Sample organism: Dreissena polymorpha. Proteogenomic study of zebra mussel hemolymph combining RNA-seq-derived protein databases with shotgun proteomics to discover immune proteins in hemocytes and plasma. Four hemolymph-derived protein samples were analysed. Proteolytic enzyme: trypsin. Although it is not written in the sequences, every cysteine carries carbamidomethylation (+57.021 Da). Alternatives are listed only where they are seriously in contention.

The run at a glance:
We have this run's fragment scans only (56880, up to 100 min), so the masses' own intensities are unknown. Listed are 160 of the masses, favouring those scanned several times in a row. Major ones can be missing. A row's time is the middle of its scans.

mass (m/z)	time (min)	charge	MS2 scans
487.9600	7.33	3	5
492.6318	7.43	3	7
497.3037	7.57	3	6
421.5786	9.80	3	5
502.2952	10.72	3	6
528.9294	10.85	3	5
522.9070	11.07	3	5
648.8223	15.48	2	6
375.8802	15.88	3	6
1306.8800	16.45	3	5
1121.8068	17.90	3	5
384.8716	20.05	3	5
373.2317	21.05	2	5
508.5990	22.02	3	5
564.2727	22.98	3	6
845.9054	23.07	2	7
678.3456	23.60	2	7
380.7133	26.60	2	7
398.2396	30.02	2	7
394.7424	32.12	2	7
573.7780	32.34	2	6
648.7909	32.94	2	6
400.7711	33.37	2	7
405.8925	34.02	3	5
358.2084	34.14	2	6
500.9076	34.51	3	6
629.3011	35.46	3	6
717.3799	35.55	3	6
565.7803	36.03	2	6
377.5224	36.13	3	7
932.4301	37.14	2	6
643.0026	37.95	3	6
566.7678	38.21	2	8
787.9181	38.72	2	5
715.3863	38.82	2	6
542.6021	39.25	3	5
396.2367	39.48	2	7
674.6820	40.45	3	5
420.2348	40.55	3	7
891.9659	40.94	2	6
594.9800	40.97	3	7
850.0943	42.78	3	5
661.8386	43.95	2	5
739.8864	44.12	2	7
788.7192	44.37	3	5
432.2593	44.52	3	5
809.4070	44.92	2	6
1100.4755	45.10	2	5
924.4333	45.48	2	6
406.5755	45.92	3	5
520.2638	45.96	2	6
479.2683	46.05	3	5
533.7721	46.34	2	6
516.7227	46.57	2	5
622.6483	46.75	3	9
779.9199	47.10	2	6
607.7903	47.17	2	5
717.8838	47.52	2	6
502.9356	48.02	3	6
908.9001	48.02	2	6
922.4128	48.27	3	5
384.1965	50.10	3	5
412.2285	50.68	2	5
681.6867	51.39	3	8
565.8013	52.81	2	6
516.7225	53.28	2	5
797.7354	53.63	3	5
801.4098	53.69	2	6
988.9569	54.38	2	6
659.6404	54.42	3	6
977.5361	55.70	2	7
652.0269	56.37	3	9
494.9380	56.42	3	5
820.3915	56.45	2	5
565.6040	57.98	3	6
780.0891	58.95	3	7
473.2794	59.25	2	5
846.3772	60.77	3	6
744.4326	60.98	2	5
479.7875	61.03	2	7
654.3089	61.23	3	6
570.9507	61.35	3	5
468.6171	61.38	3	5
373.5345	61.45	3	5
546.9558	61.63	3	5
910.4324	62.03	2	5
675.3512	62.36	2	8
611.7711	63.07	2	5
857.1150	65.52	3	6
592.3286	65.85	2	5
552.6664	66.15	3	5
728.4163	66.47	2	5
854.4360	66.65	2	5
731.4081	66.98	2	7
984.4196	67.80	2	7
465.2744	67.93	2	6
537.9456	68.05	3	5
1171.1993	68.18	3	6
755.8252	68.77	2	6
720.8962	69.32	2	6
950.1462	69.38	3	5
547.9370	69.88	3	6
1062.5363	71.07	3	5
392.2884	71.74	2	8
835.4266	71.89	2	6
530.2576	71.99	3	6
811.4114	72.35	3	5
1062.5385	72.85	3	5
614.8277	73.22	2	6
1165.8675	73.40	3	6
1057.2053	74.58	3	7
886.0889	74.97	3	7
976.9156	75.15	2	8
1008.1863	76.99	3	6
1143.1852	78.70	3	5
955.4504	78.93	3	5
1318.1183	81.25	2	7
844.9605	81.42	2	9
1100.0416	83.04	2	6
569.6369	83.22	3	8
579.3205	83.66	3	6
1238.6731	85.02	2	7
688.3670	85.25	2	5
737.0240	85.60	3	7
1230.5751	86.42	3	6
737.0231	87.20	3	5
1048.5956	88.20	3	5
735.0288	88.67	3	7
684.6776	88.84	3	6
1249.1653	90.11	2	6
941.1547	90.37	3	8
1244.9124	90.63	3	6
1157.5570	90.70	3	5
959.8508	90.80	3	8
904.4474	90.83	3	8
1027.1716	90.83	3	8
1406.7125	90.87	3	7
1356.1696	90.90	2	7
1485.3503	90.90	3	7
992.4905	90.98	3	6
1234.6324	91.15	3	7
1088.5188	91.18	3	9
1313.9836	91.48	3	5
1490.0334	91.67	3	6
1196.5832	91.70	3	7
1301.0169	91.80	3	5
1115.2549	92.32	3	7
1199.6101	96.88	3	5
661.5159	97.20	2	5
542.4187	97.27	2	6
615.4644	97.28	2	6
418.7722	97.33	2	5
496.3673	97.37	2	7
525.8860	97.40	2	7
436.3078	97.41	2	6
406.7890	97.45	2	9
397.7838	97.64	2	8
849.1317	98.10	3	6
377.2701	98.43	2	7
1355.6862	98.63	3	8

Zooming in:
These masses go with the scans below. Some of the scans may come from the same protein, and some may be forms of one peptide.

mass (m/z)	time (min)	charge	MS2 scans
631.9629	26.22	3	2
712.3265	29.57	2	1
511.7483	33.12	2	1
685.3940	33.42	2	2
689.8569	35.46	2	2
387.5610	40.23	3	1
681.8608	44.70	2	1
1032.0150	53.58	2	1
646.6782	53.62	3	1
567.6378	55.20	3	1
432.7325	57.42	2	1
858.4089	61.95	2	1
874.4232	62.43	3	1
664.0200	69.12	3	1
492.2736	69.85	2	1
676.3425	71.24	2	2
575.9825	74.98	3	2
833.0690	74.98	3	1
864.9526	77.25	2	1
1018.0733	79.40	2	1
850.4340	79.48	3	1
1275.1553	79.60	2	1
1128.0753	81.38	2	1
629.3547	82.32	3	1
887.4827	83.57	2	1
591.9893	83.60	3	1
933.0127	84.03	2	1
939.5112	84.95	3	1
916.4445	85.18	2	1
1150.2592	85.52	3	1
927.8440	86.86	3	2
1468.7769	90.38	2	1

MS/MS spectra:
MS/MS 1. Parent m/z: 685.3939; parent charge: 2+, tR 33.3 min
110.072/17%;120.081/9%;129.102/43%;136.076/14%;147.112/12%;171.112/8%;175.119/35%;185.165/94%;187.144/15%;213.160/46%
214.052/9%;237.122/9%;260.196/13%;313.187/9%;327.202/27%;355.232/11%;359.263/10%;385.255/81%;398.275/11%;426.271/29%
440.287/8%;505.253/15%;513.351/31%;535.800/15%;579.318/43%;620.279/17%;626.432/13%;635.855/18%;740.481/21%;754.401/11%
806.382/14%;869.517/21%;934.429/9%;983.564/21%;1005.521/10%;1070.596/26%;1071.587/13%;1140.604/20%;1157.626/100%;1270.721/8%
Assigned peaks: {"y1 +R": 175.119, "y3 +PL": 385.255, "y4 +K": 513.351, "y5 +L": 626.432, "y6 +N": 740.481, "y7 +E": 869.517, "y8 +N": 983.564, "y9 +S": 1070.596, "y9^2": 535.800, "y10 +S": 1157.626, "y10^2": 579.318, "y11 +L": 1270.721, "y11^2": 635.855, "b2 +VL": 213.160, "y10-NH3": 1140.604, "a2": 185.165}
Top hit: VLSSNENLKPLR
Probability: 99%

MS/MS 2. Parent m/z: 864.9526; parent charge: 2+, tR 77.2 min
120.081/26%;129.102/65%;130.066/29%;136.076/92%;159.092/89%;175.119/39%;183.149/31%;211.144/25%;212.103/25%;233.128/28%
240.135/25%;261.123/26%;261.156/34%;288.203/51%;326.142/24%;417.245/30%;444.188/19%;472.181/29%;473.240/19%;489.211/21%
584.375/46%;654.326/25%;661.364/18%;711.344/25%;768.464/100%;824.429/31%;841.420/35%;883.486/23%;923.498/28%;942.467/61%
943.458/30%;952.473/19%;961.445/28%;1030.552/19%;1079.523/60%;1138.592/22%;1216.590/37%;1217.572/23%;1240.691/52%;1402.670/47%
Assigned peaks: {"y2 +NK": 261.156, "y5 +PLL": 584.375, "y7 +PS": 768.464, "y8 +D": 883.486, "y9 +F": 1030.552, "y11 +PL": 1240.691, "b2 +YP": 261.123, "b4 +NN": 489.211, "b8": 961.445, "y1-H2O": 129.102, "b4-NH3": 472.181, "a2": 233.128, "PLFD internal": 473.240, "F immonium": 120.081, "Y immonium": 136.076}
Top hit: YPNNPLFDPSPLLNK
Probability: 99%

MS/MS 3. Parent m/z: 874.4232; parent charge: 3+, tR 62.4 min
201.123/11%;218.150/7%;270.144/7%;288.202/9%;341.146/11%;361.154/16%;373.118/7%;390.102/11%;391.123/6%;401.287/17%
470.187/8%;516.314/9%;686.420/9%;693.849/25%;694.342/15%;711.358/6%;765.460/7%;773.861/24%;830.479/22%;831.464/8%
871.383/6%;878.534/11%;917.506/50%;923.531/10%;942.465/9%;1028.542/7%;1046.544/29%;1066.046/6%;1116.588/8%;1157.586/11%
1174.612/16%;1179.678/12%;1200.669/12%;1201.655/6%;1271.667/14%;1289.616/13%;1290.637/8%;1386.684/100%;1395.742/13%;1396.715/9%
Assigned peaks: {"y6": 765.460, "y7 +L": 878.534, "y10 +SDV": 1179.678, "y12 +SE": 1395.742, "y20^2": 1066.046, "b3 +CND": 390.102, "b17^2": 871.383}
Top hit: CNDVHDGKGGALSESDVLTEFLKK at M+2
Probability: 50%
Next best: CN(+0.98)DVHDGKGGALSESDVLTEFLKK at M+1 (prob. 35%); anything else (prob. 15%)
Either deamidation, or the instrument picked a heavier isotope.

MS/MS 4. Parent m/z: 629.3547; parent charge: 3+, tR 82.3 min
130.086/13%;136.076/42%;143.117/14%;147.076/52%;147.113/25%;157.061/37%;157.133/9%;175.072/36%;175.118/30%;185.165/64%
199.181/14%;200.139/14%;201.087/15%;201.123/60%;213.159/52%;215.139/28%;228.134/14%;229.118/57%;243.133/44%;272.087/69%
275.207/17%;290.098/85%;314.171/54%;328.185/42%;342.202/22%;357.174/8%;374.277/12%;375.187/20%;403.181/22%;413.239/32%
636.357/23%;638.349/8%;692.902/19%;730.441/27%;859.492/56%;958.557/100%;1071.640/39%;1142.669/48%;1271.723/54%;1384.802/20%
Assigned peaks: {"y1 +K": 147.113, "y2 +K": 275.207, "y3 +V": 374.277, "y6 +NLE": 730.441, "y7 +E": 859.492, "y8 +V": 958.557, "y9 +I": 1071.640, "y10 +A": 1142.669, "y11 +E": 1271.723, "y11^2": 636.357, "y12 +I": 1384.802, "y12^2": 692.902, "b2 +SS": 175.072, "b3 +D": 290.098, "b4 +L": 403.181, "y1-NH3": 130.086, "b2-H2O": 157.061, "b3-H2O": 272.087, "a2": 147.076, "a4": 375.187, "LV-CO internal": 185.165, "NL-CO internal": 200.139, "EA internal": 201.087, "DL-CO internal": 201.123, "LV internal": 213.159, "IE-CO internal": 215.139, "NL internal": 228.134, "DL internal": 229.118, "IE internal": 243.133, "IEA internal": 314.171, "DLV internal": 328.185, "VIE internal": 342.202, "ENL internal": 357.174, "VIEA internal": 413.239}
Top hit: SSDLVIEAIVENLEVKK
Probability: 99%

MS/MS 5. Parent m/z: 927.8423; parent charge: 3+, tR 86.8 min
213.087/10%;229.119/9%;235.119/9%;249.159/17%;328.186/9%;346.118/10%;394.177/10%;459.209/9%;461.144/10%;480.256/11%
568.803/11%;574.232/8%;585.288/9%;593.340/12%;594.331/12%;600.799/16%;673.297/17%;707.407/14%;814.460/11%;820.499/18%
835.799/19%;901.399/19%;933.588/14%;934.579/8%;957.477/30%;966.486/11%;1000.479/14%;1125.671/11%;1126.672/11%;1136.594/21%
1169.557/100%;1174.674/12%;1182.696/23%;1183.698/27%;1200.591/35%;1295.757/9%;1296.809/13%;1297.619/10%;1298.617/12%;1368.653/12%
Assigned peaks: {"y8": 966.486, "y10 +PH": 1200.591, "y10^2": 600.799, "y10-CH4SO": 1136.594, "y10-CH4SO^2": 568.803, "a2": 249.159}
Top hit: YLPPATQVILISATLPHEILEM(+15.99)TSK
Probability: 60%
Next best: anything else (prob. 40%)

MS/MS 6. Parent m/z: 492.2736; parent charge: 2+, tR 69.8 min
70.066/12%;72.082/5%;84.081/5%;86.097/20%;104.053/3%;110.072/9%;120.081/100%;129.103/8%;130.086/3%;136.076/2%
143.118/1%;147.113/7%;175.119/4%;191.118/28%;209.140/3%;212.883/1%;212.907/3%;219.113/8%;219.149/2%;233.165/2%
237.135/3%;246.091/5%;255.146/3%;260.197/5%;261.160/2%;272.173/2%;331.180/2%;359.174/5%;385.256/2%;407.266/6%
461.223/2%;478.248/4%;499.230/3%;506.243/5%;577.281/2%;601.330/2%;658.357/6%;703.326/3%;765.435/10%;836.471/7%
Assigned peaks: {"y1 +K": 147.113, "y2 +I": 260.197, "y3 +F": 407.266, "y7": 765.435, "y8 +A": 836.471, "b2 +FA": 219.113, "b6": 577.281, "y1-H2O": 129.103, "y1-NH3": 130.086, "a2": 191.118, "LF-CO internal": 233.165, "GGM internal": 246.091, "LF internal": 261.160, "GGML internal": 359.174, "K-NH3 immonium": 84.081, "L/I immonium": 86.097, "M immonium": 104.053, "F immonium": 120.081}
Top hit: FAGGMLFIK
Probability: 99%

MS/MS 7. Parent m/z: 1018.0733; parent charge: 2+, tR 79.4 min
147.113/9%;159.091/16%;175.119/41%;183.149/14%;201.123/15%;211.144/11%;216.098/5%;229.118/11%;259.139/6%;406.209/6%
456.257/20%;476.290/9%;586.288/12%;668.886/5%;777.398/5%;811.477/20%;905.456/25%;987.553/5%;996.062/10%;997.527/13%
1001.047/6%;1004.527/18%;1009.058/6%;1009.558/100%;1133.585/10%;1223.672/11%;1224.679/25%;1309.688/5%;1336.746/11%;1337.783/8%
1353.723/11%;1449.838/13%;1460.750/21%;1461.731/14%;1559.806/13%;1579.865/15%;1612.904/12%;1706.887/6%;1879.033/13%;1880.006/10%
Assigned peaks: none
Top hit: no confident match

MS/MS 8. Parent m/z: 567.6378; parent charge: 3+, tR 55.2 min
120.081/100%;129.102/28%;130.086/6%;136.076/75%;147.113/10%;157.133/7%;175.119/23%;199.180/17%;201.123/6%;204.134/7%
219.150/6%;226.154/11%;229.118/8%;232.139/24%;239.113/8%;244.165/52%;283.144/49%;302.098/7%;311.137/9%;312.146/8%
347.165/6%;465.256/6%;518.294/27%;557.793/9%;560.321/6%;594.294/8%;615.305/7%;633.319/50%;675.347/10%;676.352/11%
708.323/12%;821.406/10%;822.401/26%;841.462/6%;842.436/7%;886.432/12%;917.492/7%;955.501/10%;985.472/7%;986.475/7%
Assigned peaks: {"y1 +R": 175.119, "y4 +TLE": 518.294, "y5 +D": 633.319, "b7": 841.462, "b8 +N": 955.501, "y5-H2O": 615.305, "y7-H2O": 842.436, "a2": 199.180, "F immonium": 120.081}
Top hit: LLTHFTQNIDTLER
Probability: 90%

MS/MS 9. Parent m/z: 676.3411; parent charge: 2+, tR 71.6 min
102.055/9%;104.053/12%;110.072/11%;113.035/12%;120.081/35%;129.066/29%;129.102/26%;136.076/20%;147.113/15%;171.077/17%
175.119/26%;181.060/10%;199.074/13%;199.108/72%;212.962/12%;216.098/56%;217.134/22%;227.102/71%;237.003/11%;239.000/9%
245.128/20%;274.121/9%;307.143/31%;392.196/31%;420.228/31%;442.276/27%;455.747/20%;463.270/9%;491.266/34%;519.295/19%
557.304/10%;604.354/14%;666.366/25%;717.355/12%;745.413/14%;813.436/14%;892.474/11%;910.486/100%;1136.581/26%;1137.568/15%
Assigned peaks: {"y1 +K": 147.113, "y2 +C": 307.143, "y3 +L": 420.228, "y4 +V": 519.295, "y5 +F": 666.366, "y6 +F": 813.436, "y7 +P": 910.486, "y7^2": 455.747, "y9 +PE": 1136.581, "b2 +TN": 216.098, "y1-H2O": 129.102, "b2-NH3": 199.074, "PE-CO internal": 199.108, "PF-CO internal": 217.134, "PE internal": 227.102, "PF internal": 245.128, "LC internal": 274.121, "PFF internal": 392.196, "PFFV internal": 491.266, "PFFVL internal": 604.354, "E immonium": 102.055, "F immonium": 120.081}
Top hit: TNPEPFFVLCK
Probability: 99%

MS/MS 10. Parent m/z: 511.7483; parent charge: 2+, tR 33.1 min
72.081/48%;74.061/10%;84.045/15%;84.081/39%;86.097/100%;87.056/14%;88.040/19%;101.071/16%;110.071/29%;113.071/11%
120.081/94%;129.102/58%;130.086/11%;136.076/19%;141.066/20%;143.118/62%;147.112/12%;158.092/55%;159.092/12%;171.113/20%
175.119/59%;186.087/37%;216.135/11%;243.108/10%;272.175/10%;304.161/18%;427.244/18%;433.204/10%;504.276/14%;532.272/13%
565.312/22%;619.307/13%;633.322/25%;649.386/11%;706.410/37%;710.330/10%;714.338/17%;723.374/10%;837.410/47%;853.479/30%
Assigned peaks: {"y1 +R": 175.119, "y2 +E": 304.161, "y3 +E": 433.204, "y4 +V": 532.272, "y5 +T": 633.322, "y7 +GF": 837.410, "b2 +NA": 186.087, "b3 +G": 243.108, "a1": 87.056, "a2": 158.092, "V immonium": 72.081, "T immonium": 74.061, "E-H2O immonium": 84.045, "F immonium": 120.081}
Top hit: NAGFTVEER
Probability: 99%

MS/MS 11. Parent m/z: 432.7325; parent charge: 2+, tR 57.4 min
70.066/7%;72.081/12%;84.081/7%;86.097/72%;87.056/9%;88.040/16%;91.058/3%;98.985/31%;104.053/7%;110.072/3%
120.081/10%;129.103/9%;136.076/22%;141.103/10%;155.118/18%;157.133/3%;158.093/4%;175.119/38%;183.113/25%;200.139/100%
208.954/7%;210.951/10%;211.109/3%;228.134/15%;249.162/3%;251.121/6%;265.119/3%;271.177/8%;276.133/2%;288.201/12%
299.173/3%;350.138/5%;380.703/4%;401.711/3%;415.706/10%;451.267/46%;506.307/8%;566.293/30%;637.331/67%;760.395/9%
Assigned peaks: {"y1 +R": 175.119, "y2 +L": 288.201, "y3 +Y": 451.267, "y4 +D": 566.293, "y5 +A": 637.331, "b2 +NL": 228.134, "b3 +A": 299.173, "y1-NH3": 158.093, "b2-NH3": 211.109, "a1": 87.056, "a2": 200.139, "a3": 271.177, "ADY internal": 350.138, "L/I immonium": 86.097, "D immonium": 88.040, "Y immonium": 136.076}
Top hit: NLADYLR
Probability: 99%

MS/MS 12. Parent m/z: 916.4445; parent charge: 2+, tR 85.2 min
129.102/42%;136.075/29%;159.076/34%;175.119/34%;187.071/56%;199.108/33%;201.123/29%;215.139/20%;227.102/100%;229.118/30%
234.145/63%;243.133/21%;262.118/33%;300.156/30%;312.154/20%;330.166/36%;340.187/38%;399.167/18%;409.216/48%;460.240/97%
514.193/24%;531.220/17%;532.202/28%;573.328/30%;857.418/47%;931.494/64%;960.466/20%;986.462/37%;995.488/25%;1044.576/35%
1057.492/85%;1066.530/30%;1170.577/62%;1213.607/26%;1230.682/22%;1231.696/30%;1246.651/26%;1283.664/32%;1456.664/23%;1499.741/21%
Assigned peaks: {"y1 +R": 175.119, "y3 +SF": 409.216, "y7": 857.418, "y8 +E": 986.462, "y9 +A": 1057.492, "y10 +L": 1170.577, "y11 +L": 1283.664, "y13 +TD": 1499.741, "b5-H2O": 531.220, "b5-NH3": 532.202, "TDL-H2O internal": 312.154, "TDL internal": 330.166, "Y immonium": 136.075}
Top hit: QGFTDLLAEGYIDSFR
Probability: 99%

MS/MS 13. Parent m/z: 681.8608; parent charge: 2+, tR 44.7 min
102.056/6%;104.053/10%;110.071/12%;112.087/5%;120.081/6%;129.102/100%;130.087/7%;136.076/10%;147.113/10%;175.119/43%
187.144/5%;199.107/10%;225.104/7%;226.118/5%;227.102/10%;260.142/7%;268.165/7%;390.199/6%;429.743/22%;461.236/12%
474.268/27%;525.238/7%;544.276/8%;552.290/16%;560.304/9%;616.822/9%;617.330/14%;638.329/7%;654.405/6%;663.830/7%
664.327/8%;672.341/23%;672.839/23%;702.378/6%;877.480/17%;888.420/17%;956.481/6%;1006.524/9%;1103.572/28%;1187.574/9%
Assigned peaks: {"y1 +K": 147.113, "y3 +NE": 390.199, "y4 +A": 461.236, "y5 +V": 560.304, "y8 +GFL": 877.480, "y9 +E": 1006.524, "y10 +P": 1103.572, "y10^2": 552.290, "b2 +KM": 260.142, "y1-H2O": 129.102, "y1-NH3": 130.087, "b9-NH3": 956.481, "PEGFL internal": 544.276, "E immonium": 102.056, "M immonium": 104.053, "F immonium": 120.081}
Top hit: KMPEGFLVANEK
Probability: 99%

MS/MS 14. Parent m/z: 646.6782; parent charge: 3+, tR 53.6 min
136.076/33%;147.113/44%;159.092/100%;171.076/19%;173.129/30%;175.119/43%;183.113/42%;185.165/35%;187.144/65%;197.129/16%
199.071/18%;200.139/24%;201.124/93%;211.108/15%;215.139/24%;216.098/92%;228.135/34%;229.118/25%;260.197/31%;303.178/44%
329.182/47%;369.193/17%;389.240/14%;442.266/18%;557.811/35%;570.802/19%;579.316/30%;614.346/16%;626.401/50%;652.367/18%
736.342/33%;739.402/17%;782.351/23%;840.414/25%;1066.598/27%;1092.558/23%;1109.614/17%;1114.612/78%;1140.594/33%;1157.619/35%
Assigned peaks: {"y1 +K": 147.113, "y2 +L": 260.197, "y3 +E": 389.240, "y9": 1109.614, "b2 +TN": 216.098, "b2-NH3": 199.071, "W immonium": 159.092}
Top hit: TNWSIVQAQK(+43.01)NHVELK
Probability: 40%
Next best: anything else (prob. 60%)

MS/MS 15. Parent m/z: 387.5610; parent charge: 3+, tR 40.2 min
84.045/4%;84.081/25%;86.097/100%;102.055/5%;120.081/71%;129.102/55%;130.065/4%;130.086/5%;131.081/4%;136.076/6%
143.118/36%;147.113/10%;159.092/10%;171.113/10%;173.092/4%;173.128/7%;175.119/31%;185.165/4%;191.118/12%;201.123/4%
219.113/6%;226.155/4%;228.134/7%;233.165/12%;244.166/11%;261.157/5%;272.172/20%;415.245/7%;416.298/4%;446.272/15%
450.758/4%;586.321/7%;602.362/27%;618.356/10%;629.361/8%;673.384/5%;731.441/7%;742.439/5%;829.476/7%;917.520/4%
Assigned peaks: {"y1 +K": 147.113, "y2 +P": 244.166, "y6": 629.361, "y7 +L": 742.439, "y8 +S": 829.476, "y8^2": 415.245, "y9^2 +A": 450.758, "b2 +LF": 261.157, "b9": 917.520, "y1-H2O": 129.102, "y1-NH3": 130.086, "y2-H2O": 226.155, "a2": 233.165, "SL-CO internal": 173.128, "FA-CO internal": 191.118, "SL internal": 201.123, "FA internal": 219.113, "K-NH3 immonium": 84.081, "L/I immonium": 86.097, "F immonium": 120.081}
Top hit: LFASLDKAAPK
Probability: 99%

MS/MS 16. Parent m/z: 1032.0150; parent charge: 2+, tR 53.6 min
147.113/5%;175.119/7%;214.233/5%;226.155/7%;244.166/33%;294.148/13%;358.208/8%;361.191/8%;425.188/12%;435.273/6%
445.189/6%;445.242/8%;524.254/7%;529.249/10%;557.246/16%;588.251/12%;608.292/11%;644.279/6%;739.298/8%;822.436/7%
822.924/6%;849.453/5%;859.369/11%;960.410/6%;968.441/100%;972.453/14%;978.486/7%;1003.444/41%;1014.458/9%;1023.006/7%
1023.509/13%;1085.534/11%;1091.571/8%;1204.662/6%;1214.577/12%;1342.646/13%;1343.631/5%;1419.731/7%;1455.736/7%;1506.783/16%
Assigned peaks: {"y1 +K": 147.113, "y2 +P": 244.166, "y3 +N": 358.208, "y4 +S": 445.242, "y7 +QIY": 849.453, "y8 +E": 978.486, "y9 +L": 1091.571, "y10 +I": 1204.662, "y12 +SQ": 1419.731, "y13 +S": 1506.783, "y14^2 +H": 822.436, "b6": 557.246, "b7 +S": 644.279, "b9 +SQ": 859.369, "b10 +I": 972.453, "b11 +L": 1085.534, "b12 +E": 1214.577, "b13 +Q": 1342.646, "b14 +I": 1455.736, "y2-H2O": 226.155, "a6": 529.249, "precursor-H2O^2": 1023.006, "precursor-NH3^2": 1023.509}
Top hit: AGAGYHSSQILEQIYSNPK
Probability: 99%

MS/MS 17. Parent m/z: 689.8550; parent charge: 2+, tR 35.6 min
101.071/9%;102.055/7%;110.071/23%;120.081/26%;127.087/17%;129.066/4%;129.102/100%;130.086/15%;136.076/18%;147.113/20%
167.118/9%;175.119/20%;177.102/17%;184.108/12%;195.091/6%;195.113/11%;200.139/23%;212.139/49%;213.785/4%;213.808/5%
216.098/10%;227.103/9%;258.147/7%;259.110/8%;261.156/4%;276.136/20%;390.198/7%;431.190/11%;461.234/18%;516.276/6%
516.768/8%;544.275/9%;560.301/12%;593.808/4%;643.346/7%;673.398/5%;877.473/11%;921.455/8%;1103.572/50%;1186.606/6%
Against scan 13, the neutral mass is about 15.99 Da heavier. Shared peaks include that scan's y1, y3, y4, y5 and y8. Moved by the same mass: scan 13's b2 to 276.136.
Assigned peaks: {"y1 +K": 147.113, "y3 +NE": 390.198, "y4 +A": 461.234, "y5 +V": 560.301, "y6 +L": 673.398, "y8 +GF": 877.473, "b2 +KM(+15.99)": 276.136, "b10": 1103.572, "y1-H2O": 129.102, "y1-NH3": 130.086, "y2-H2O": 258.147, "y11-CH4SO": 1186.606, "b2-CH4SO": 212.139, "b2-NH3": 259.110, "PEGF internal": 431.190, "PEGFL internal": 544.275, "PEGFLV internal": 643.346, "E immonium": 102.055, "F immonium": 120.081}
Top hit: KM(+15.99)PEGFLVANEK
Probability: 99%

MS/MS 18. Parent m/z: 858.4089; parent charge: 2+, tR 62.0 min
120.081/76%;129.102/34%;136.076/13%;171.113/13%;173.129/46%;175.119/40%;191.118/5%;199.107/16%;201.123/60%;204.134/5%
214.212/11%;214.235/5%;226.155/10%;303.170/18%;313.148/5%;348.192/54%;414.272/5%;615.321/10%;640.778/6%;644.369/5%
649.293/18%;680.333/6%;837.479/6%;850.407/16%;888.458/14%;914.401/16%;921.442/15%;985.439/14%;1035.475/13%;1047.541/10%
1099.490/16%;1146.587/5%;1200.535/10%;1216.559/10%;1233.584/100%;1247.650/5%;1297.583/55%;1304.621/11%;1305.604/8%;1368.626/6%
Assigned peaks: {"y1 +R": 175.119, "y5": 680.333, "y7 +SM(+15.99)": 914.401, "y8 +A": 985.439, "y9 +N": 1099.490, "y10 +T": 1200.535, "y11 +P": 1297.583, "y11^2": 649.293, "y12 +A": 1368.626, "b2 +SL": 201.123, "b3 +F": 348.192, "y7-CH4SO": 850.407, "y8-CH4SO": 921.442, "y11-CH4SO": 1233.584, "y11-NH3^2": 640.778, "y12-CH4SO": 1304.621, "a2": 173.129, "PT-CO internal": 171.113, "PT internal": 199.107, "PTN internal": 313.148, "F immonium": 120.081, "Y immonium": 136.076}
Top hit: SLFAPTNASM(+15.99)YNLDR
Probability: 99%

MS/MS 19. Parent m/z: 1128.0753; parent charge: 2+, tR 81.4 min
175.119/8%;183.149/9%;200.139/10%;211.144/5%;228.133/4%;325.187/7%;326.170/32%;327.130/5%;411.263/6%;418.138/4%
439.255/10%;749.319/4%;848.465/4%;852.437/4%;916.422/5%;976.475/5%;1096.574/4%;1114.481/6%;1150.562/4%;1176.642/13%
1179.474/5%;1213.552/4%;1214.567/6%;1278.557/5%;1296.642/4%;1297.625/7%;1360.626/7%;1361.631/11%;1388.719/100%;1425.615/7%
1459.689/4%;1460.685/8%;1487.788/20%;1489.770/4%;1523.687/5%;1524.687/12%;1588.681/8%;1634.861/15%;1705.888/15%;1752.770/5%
Assigned peaks: {"y1 +R": 175.119, "y7": 848.465, "y10 +QSL": 1176.642, "y12 +PD": 1388.719, "y13 +V": 1487.788, "y14 +F": 1634.861, "y15 +A": 1705.888, "b4-H2O": 418.138}
Top hit: TSCSIAFVPDQSLMTQLSLR at M+1
Probability: 90%

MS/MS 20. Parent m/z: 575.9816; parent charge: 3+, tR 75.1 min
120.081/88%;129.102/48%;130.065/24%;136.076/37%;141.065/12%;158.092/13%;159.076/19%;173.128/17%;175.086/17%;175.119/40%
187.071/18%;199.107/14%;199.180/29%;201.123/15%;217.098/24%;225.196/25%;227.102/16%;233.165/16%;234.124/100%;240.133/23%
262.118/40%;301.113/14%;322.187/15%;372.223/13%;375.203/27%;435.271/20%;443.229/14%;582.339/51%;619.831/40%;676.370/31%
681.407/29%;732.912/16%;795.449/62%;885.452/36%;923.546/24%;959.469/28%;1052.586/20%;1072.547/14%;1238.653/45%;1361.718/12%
Assigned peaks: {"y1 +R": 175.119, "y2 +F": 322.187, "y3 +L": 435.271, "y4 +F": 582.339, "y5 +V": 681.407, "y6 +N": 795.449, "y7 +K": 923.546, "y8 +E": 1052.586, "y10 +GE": 1238.653, "y10^2": 619.831, "y11^2 +I": 676.370, "y12^2 +I": 732.912, "b2 +NF": 262.118, "b3 +I": 375.203, "y1-NH3": 158.092, "a2": 234.124, "GE-CO internal": 159.076, "GE internal": 187.071, "F immonium": 120.081}
Top hit: NFIIGEEKNVFLFR
Probability: 99%

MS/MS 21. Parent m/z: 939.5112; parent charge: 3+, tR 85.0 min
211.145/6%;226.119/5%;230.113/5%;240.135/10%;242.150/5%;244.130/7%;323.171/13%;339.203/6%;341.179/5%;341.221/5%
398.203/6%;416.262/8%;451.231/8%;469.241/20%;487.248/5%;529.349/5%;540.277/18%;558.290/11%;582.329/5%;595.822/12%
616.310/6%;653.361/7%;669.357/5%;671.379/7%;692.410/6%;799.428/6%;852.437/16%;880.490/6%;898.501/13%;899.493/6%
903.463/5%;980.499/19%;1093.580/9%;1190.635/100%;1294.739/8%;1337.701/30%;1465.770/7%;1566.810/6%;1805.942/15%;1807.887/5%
Assigned peaks: {"y3 +QLR": 416.262, "y4 +I": 529.349, "y5 +Y": 692.410, "y6 +C": 852.437, "y7 +Q": 980.499, "y8 +I": 1093.580, "y9 +P": 1190.635, "y9^2": 595.822, "y10 +F": 1337.701, "y10^2": 669.357, "y11 +Q": 1465.770, "y12 +T": 1566.810, "y15 +PAA": 1805.942, "b3 +TAA": 244.130, "b6 +TAA": 487.248, "b7 +A": 558.290, "b8 +I": 671.379, "b9 +Q": 799.428, "b10 +V": 898.501, "b3-H2O": 226.119, "b5-H2O": 398.203, "b6-H2O": 469.241, "b7-H2O": 540.277, "b8-H2O": 653.361, "b10-H2O": 880.490, "LP internal": 211.145, "TQ internal": 230.113, "PAA internal": 240.135, "IQ internal": 242.150, "PIQ internal": 339.203, "IQV internal": 341.221, "PAATQF internal": 616.310}
Top hit: TAATAAAIQVLPAATQFPIQCYIQLR
Probability: 99%

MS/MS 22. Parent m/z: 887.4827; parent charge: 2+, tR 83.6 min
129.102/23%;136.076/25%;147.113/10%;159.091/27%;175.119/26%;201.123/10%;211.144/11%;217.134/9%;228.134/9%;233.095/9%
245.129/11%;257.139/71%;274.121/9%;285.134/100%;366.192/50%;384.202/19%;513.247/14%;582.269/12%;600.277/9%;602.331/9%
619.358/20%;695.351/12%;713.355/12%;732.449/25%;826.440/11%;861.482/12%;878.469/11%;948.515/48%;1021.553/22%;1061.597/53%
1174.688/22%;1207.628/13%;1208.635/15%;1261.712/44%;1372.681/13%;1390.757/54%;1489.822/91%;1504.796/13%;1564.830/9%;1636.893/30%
Assigned peaks: {"y1 +R": 175.119, "y5": 619.358, "y6 +L": 732.449, "y7 +E": 861.482, "y8 +S": 948.515, "y9 +L": 1061.597, "y10 +L": 1174.688, "y11 +S": 1261.712, "y12 +E": 1390.757, "y13 +V": 1489.822, "y14 +F": 1636.893, "b2 +HF": 285.134, "b3 +V": 384.202, "b4 +E": 513.247, "b5 +S": 600.277, "b6 +L": 713.355, "b7 +L": 826.440, "y5-NH3": 602.331, "b3-H2O": 366.192, "b5-H2O": 582.269, "b6-H2O": 695.351, "a2": 257.139, "precursor-H2O^2": 878.469, "SL internal": 201.123, "LP internal": 211.144}
Top hit: HFVESLLSELPLSFR
Probability: 99%

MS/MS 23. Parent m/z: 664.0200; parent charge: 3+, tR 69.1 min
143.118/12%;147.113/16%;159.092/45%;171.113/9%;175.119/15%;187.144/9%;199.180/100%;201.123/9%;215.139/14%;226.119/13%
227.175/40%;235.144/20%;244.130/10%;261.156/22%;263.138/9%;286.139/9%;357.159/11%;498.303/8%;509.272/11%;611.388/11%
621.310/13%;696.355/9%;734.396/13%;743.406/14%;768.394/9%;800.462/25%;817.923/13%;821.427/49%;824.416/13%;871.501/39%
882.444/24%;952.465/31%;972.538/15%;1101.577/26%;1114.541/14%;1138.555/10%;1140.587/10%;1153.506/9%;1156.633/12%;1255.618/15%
Assigned peaks: {"y1 +K": 147.113, "y2 +N": 261.156, "y4 +TF": 509.272, "y10": 1153.506, "y13^2 +IRI": 768.394, "y14^2 +V": 817.923, "y15^2 +E": 882.444, "b2 +LL": 227.175, "y2-NH3": 244.130, "a2": 199.180, "EVIR internal": 498.303}
Top hit: LLEVIRIPETSDDTFNK
Probability: 90%

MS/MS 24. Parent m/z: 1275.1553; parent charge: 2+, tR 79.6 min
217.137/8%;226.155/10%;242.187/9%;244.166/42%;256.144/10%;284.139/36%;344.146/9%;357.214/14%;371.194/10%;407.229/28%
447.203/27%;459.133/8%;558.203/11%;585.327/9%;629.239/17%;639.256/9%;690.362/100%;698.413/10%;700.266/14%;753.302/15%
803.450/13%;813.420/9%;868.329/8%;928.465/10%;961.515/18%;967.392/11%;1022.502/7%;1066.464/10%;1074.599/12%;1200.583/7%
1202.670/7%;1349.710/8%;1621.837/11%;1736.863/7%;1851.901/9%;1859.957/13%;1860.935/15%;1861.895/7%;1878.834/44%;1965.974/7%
Assigned peaks: {"y2 +PK": 244.166, "y3 +Y": 407.229, "y5 +PW": 690.362, "y6 +L": 803.450, "y8 +SA": 961.515, "y9 +I": 1074.599, "y10 +Q": 1202.670, "y11 +F": 1349.710, "y14 +GNT": 1621.837, "y15 +D": 1736.863, "y16 +D": 1851.901, "b2 +LK": 242.187, "b3 +D": 357.214, "b5 +VE": 585.327, "b6 +L": 698.413, "b8 +DD": 928.465, "b11 +GNT": 1200.583, "b17": 1859.957, "y2-H2O": 226.155, "PW-CO internal": 256.144, "PW internal": 284.139, "DVE internal": 344.146, "PWY internal": 447.203}
Top hit: LKDVELDDGNTFQISALPWYPK
Probability: 99%

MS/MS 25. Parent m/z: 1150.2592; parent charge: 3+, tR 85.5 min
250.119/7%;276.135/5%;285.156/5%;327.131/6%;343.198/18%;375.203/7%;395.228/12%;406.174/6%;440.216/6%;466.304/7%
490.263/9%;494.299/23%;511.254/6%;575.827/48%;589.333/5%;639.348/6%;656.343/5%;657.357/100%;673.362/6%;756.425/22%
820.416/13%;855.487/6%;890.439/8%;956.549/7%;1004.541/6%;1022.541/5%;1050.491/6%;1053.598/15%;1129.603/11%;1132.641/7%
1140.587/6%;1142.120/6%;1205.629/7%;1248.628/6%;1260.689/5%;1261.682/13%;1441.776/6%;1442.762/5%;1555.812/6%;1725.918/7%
Assigned peaks: none
Top hit: unknown

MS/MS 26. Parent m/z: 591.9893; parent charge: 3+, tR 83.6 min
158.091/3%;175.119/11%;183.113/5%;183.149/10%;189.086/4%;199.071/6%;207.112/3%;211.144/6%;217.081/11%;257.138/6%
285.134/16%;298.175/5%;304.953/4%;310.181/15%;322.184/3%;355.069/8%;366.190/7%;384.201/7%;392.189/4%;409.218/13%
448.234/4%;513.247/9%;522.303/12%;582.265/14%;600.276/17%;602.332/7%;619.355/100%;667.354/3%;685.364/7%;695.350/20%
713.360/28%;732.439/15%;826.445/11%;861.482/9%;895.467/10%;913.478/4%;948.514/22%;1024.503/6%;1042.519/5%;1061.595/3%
Same neutral mass as scan 22, in a different charge state and at about the same time. Shared peaks include scan 22's b6, b7, y1, y5, y6, y7, y8 and y9.
Assigned peaks: {"y1 +R": 175.119, "y2 +F": 322.184, "y3 +S": 409.218, "y4 +L": 522.303, "y5 +P": 619.355, "y5^2": 310.181, "y6 +L": 732.439, "y7 +E": 861.482, "y8 +S": 948.514, "y9 +L": 1061.595, "b2 +HF": 285.134, "b3 +V": 384.201, "b4 +E": 513.247, "b5 +S": 600.276, "b6 +L": 713.360, "b7 +L": 826.445, "b8 +S": 913.478, "b9 +E": 1042.519, "y1-NH3": 158.091, "y3-NH3": 392.189, "y5-NH3": 602.332, "b3-H2O": 366.190, "b5-H2O": 582.265, "b6-H2O": 695.350, "b8-H2O": 895.467, "b8-H2O^2": 448.234, "b9-H2O": 1024.503, "a2": 257.138, "a6": 685.364, "LP-CO internal": 183.149, "ES-CO internal": 189.086, "ES-H2O internal": 199.071, "LP internal": 211.144, "ES internal": 217.081, "PLS internal": 298.175}
Top hit: HFVESLLSELPLSFR
Probability: 99%

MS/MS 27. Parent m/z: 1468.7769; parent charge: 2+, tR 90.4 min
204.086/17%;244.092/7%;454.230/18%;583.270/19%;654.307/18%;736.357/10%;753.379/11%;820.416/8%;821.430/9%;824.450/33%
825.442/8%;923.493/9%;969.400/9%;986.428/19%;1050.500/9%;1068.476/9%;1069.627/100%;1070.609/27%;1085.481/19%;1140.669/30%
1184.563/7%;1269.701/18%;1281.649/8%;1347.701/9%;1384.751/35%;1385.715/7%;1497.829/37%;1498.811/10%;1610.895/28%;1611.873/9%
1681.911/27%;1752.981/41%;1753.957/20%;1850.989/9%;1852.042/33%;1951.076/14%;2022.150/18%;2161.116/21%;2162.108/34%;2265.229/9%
Assigned peaks: {"y10": 1069.627, "y11 +A": 1140.669, "y12 +E": 1269.701, "y13 +D": 1384.751, "y14 +I": 1497.829, "y15 +L": 1610.895, "y16 +A": 1681.911, "y17 +A": 1752.981, "y18 +V": 1852.042, "y19 +V": 1951.076, "y20 +A": 2022.150, "y22 +NE": 2265.229, "b9": 986.428, "b10 +V": 1085.481, "b11 +V": 1184.563, "b9-NH3": 969.400, "b10-NH3": 1068.476, "EN internal": 244.092, "NPLE internal": 454.230, "PLENE internal": 583.270, "PLENEA internal": 654.307}
Top hit: SMNPLENEAVVAALIDEAPGSLQLLDVK
Probability: 90%

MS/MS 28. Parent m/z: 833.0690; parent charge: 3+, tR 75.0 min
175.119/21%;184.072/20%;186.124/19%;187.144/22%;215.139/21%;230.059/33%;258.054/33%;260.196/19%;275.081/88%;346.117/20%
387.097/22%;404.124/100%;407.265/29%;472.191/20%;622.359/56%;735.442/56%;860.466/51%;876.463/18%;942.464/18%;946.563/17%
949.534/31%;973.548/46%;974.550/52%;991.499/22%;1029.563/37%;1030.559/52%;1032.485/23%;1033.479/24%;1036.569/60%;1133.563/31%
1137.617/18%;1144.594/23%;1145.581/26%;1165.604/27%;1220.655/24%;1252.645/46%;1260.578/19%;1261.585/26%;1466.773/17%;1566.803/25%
Assigned peaks: {"y2 +LK": 260.196, "y3 +F": 407.265, "y5 +SQ": 622.359, "y6 +L": 735.442, "y8 +DV": 949.534, "y9 +S": 1036.569, "y10 +E": 1165.604, "y11 +S": 1252.645, "y15": 1566.803, "y17^2 +GK": 876.463, "b2 +CN": 275.081, "b3 +E": 404.124, "b2-NH3": 258.054, "b3-NH3": 387.097, "GK internal": 186.124}
Top hit: CNEINDGKGGSLSESDVLSQFLK
Probability: 99%

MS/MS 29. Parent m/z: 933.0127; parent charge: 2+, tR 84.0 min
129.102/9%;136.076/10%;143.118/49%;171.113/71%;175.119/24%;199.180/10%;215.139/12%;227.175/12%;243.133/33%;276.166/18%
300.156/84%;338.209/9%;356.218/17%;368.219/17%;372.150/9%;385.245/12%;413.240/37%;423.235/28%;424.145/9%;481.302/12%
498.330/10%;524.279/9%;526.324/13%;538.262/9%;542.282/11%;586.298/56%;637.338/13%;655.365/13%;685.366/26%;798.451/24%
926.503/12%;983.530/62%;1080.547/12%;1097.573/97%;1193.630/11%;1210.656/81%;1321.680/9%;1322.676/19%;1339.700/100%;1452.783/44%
Assigned peaks: {"y1 +R": 175.119, "y2 +T": 276.166, "y3 +F": 423.235, "y4 +Y": 586.298, "y5 +V": 685.366, "y6 +L": 798.451, "y7 +Q": 926.503, "y8 +G": 983.530, "y9 +N": 1097.573, "y10 +L": 1210.656, "y11 +E": 1339.700, "y12 +L": 1452.783, "b2 +GL": 171.113, "b3 +E": 300.156, "b4 +L": 413.240, "b5 +L": 526.324, "b6 +E": 655.365, "y9-NH3": 1080.547, "y10-NH3": 1193.630, "y11-H2O": 1321.680, "y11-NH3": 1322.676, "a2": 143.118, "a4": 385.245, "a5": 498.330, "LL-CO internal": 199.180, "LE-CO internal": 215.139, "LL internal": 227.175, "LE internal": 243.133, "LEL-H2O internal": 338.209, "LEL internal": 356.218, "Y immonium": 136.076}
Top hit: GLELLELNGQLVYFTR
Probability: 99%

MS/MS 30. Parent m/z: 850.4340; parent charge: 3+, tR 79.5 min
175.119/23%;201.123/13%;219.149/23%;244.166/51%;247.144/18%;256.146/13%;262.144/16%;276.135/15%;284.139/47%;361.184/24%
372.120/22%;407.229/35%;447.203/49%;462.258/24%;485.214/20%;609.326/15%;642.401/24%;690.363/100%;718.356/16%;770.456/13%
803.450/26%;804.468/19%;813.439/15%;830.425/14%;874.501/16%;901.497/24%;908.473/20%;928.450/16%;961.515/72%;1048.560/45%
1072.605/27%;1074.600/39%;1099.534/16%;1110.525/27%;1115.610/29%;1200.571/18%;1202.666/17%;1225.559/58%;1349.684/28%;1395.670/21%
Same neutral mass as scan 24, at another charge and at about the same time. Shared peaks include scan 24's b11, y2, y3, y5, y6, y8, y9 and y10.
Assigned peaks: {"y2 +PK": 244.166, "y3 +Y": 407.229, "y5 +PW": 690.363, "y6 +L": 803.450, "y8 +SA": 961.515, "y9 +I": 1074.600, "y10 +Q": 1202.666, "b7": 813.439, "b8 +D": 928.450, "b10 +GN": 1099.534, "b11 +T": 1200.571, "PWY internal": 447.203}
Top hit: LKDVELDDGNTFQISALPWYPK
Probability: 99%

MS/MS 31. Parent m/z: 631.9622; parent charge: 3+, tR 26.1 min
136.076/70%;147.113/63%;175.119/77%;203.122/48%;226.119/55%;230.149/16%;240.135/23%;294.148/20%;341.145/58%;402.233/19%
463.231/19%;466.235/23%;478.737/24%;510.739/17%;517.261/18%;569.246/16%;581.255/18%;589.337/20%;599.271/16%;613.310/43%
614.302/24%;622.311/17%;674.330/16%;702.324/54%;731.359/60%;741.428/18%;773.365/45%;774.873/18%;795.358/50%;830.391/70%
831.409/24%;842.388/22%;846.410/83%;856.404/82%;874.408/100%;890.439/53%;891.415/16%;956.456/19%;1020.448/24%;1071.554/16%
Assigned peaks: {"y1 +K": 147.113, "y2 +M(+15.99)": 294.148, "y4 +TA": 466.235, "y5 +D": 581.255, "y7 +DV": 795.358, "y9 +PQ": 1020.448, "y9^2": 510.739, "b6": 702.324, "b7 +A": 773.365, "b8 +T": 874.408, "y2-CH4SO": 230.149, "y4-CH4SO": 402.233, "y5-CH4SO": 517.261, "y7-CH4SO": 731.359, "y9-CH4SO^2": 478.737, "b8-H2O": 856.404, "b11-NH3^2": 599.271, "a2": 203.122, "a6": 674.330, "a8": 846.410, "PQD internal": 341.145}
Top hit: MVERGEATPQDVDTAM(+15.99)K
Probability: 99%

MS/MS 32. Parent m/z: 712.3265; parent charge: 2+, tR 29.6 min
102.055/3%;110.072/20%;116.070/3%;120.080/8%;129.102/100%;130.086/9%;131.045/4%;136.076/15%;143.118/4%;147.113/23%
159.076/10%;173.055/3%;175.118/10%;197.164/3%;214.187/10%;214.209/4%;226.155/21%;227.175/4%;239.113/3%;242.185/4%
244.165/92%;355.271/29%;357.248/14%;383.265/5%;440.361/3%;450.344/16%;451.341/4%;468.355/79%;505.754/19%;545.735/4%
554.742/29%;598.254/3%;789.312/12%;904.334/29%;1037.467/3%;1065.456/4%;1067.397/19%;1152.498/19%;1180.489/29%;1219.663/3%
Assigned peaks: {"y1 +K": 147.113, "y2 +P": 244.165, "y3 +L": 357.248, "b2 +DG": 173.055, "b8": 789.312, "b9 +D": 904.334, "b10 +Y": 1067.397, "b11 +L": 1180.489, "y1-H2O": 129.102, "y1-NH3": 130.086, "y2-H2O": 226.155, "Y immonium": 136.076}
Top hit: DGSSGRNDDYLPK
Probability: 99%

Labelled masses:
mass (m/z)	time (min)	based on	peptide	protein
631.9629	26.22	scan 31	MVERGEATPQDVDTAM(+15.99)K	Hydroxyacyl-coenzyme A dehydrogenase, mitochondrial (A0A9D4RN86)
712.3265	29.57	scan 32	DGSSGRNDDYLPK	CUB domain-containing protein (A0A9D4FRR0)
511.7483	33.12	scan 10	NAGFTVEER	DNA-(apurinic or apyrimidinic site) endonuclease (A0A9D4HVQ8)
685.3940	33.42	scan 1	VLSSNENLKPLR	SAM-dependent MTase RsmB/NOP-type domain-containing protein (A0A9D4IC68)
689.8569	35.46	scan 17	KM(+15.99)PEGFLVANEK	SAM-dependent MTase RsmB/NOP-type domain-containing protein (A0A9D4IC68)
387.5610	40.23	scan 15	LFASLDKAAPK	Hydroxyacyl-coenzyme A dehydrogenase, mitochondrial (A0A9D4RN86)
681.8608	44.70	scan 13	KMPEGFLVANEK	SAM-dependent MTase RsmB/NOP-type domain-containing protein (A0A9D4IC68)
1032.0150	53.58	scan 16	AGAGYHSSQILEQIYSNPK	a variant or close relative of SAM-dependent MTase RsmB/NOP-type domain-containing protein (A0A9D4IC68)
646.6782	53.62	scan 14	TNWSIVQAQK(+43.01)NHVELK (only a guess)	SAM-dependent MTase RsmB/NOP-type domain-containing protein (A0A9D4IC68), if the peptide is right
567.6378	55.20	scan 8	LLTHFTQNIDTLER	NAD-dependent protein deacetylase (A0A9D4L5E3)
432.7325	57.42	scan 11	NLADYLR	Proteasome subunit beta (A0A9D4NQJ9)
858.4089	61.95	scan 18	SLFAPTNASM(+15.99)YNLDR	a variant or close relative of SAM-dependent MTase RsmB/NOP-type domain-containing protein (A0A9D4IC68)
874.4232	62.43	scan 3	CNDVHDGKGGALSESDVLTEFLKK at M+2 (uncertain)	SAM-dependent MTase RsmB/NOP-type domain-containing protein (A0A9D4IC68)
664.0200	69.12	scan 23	LLEVIRIPETSDDTFNK	Hydroxyacyl-coenzyme A dehydrogenase, mitochondrial (A0A9D4RN86)
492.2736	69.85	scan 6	FAGGMLFIK	a variant or close relative of SAM-dependent MTase RsmB/NOP-type domain-containing protein (A0A9D4IC68)
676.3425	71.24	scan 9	TNPEPFFVLCK	NAD-dependent protein deacetylase (A0A9D4L5E3)
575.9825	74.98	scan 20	NFIIGEEKNVFLFR	SAM-dependent MTase RsmB/NOP-type domain-containing protein (A0A9D4IC68)
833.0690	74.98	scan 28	CNEINDGKGGSLSESDVLSQFLK	a variant or close relative of SAM-dependent MTase RsmB/NOP-type domain-containing protein (A0A9D4IC68)
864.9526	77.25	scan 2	YPNNPLFDPSPLLNK	Hydroxyacyl-coenzyme A dehydrogenase, mitochondrial (A0A9D4RN86)
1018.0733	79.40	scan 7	unassigned	-
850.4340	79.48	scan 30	LKDVELDDGNTFQISALPWYPK	SAM-dependent MTase RsmB/NOP-type domain-containing protein (A0A9D4IC68)
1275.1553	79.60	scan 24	LKDVELDDGNTFQISALPWYPK	SAM-dependent MTase RsmB/NOP-type domain-containing protein (A0A9D4IC68)
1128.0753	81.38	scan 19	TSCSIAFVPDQSLMTQLSLR at M+1	CUB domain-containing protein (A0A9D4FRR0)
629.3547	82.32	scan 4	SSDLVIEAIVENLEVKK	Hydroxyacyl-coenzyme A dehydrogenase, mitochondrial (A0A9D4RN86)
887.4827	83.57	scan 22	HFVESLLSELPLSFR	SAM-dependent MTase RsmB/NOP-type domain-containing protein (A0A9D4IC68)
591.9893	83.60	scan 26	HFVESLLSELPLSFR	SAM-dependent MTase RsmB/NOP-type domain-containing protein (A0A9D4IC68)
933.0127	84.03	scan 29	GLELLELNGQLVYFTR	SAM-dependent MTase RsmB/NOP-type domain-containing protein (A0A9D4IC68)
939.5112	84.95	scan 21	TAATAAAIQVLPAATQFPIQCYIQLR	CUB domain-containing protein (A0A9D4FRR0)
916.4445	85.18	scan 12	QGFTDLLAEGYIDSFR	DNA-(apurinic or apyrimidinic site) endonuclease (A0A9D4HVQ8)
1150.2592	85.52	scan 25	unassigned	-
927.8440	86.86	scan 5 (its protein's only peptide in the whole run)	YLPPATQVILISATLPHEILEM(+15.99)TSK (uncertain)	RNA helicase (A0A9D4R4A0), if the peptide is right (rests on one peptide)
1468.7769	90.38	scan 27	SMNPLENEAVVAALIDEAPGSLQLLDVK	SAM-dependent MTase RsmB/NOP-type domain-containing protein (A0A9D4IC68)

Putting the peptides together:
- Scans 1, 3, 6, 13, 16, 17, 18, 20, 22, 24, 26, 27, 28, 29 and 30: 12 peptides of SAM-dependent MTase RsmB/NOP-type domain-containing protein (DPMN_169396, A0A9D4IC68) or of its close relatives. Scan 14 may belong here too.
- Scans 2, 4, 15, 23 and 31: 5 peptides of Hydroxyacyl-coenzyme A dehydrogenase, mitochondrial (DPMN_035721, A0A9D4RN86). These scans cover residues 107-123, 125-135, 175-191, 228-244 and 276-290 of its 310 residues.
- Scans 8 and 9: 2 peptides of NAD-dependent protein deacetylase (DPMN_094825, A0A9D4L5E3). These scans cover residues 134-144 and 170-183 of its 378 residues.
- Scans 10 and 12: 2 peptides of DNA-(apurinic or apyrimidinic site) endonuclease (DPMN_041028, A0A9D4HVQ8). These scans cover residues 266-290 of its 355 residues.
- Scans 19, 21 and 32: 3 peptides of CUB domain-containing protein (DPMN_156724, A0A9D4FRR0). These scans cover residues 246-271, 474-493 and 733-745 of its 885 residues.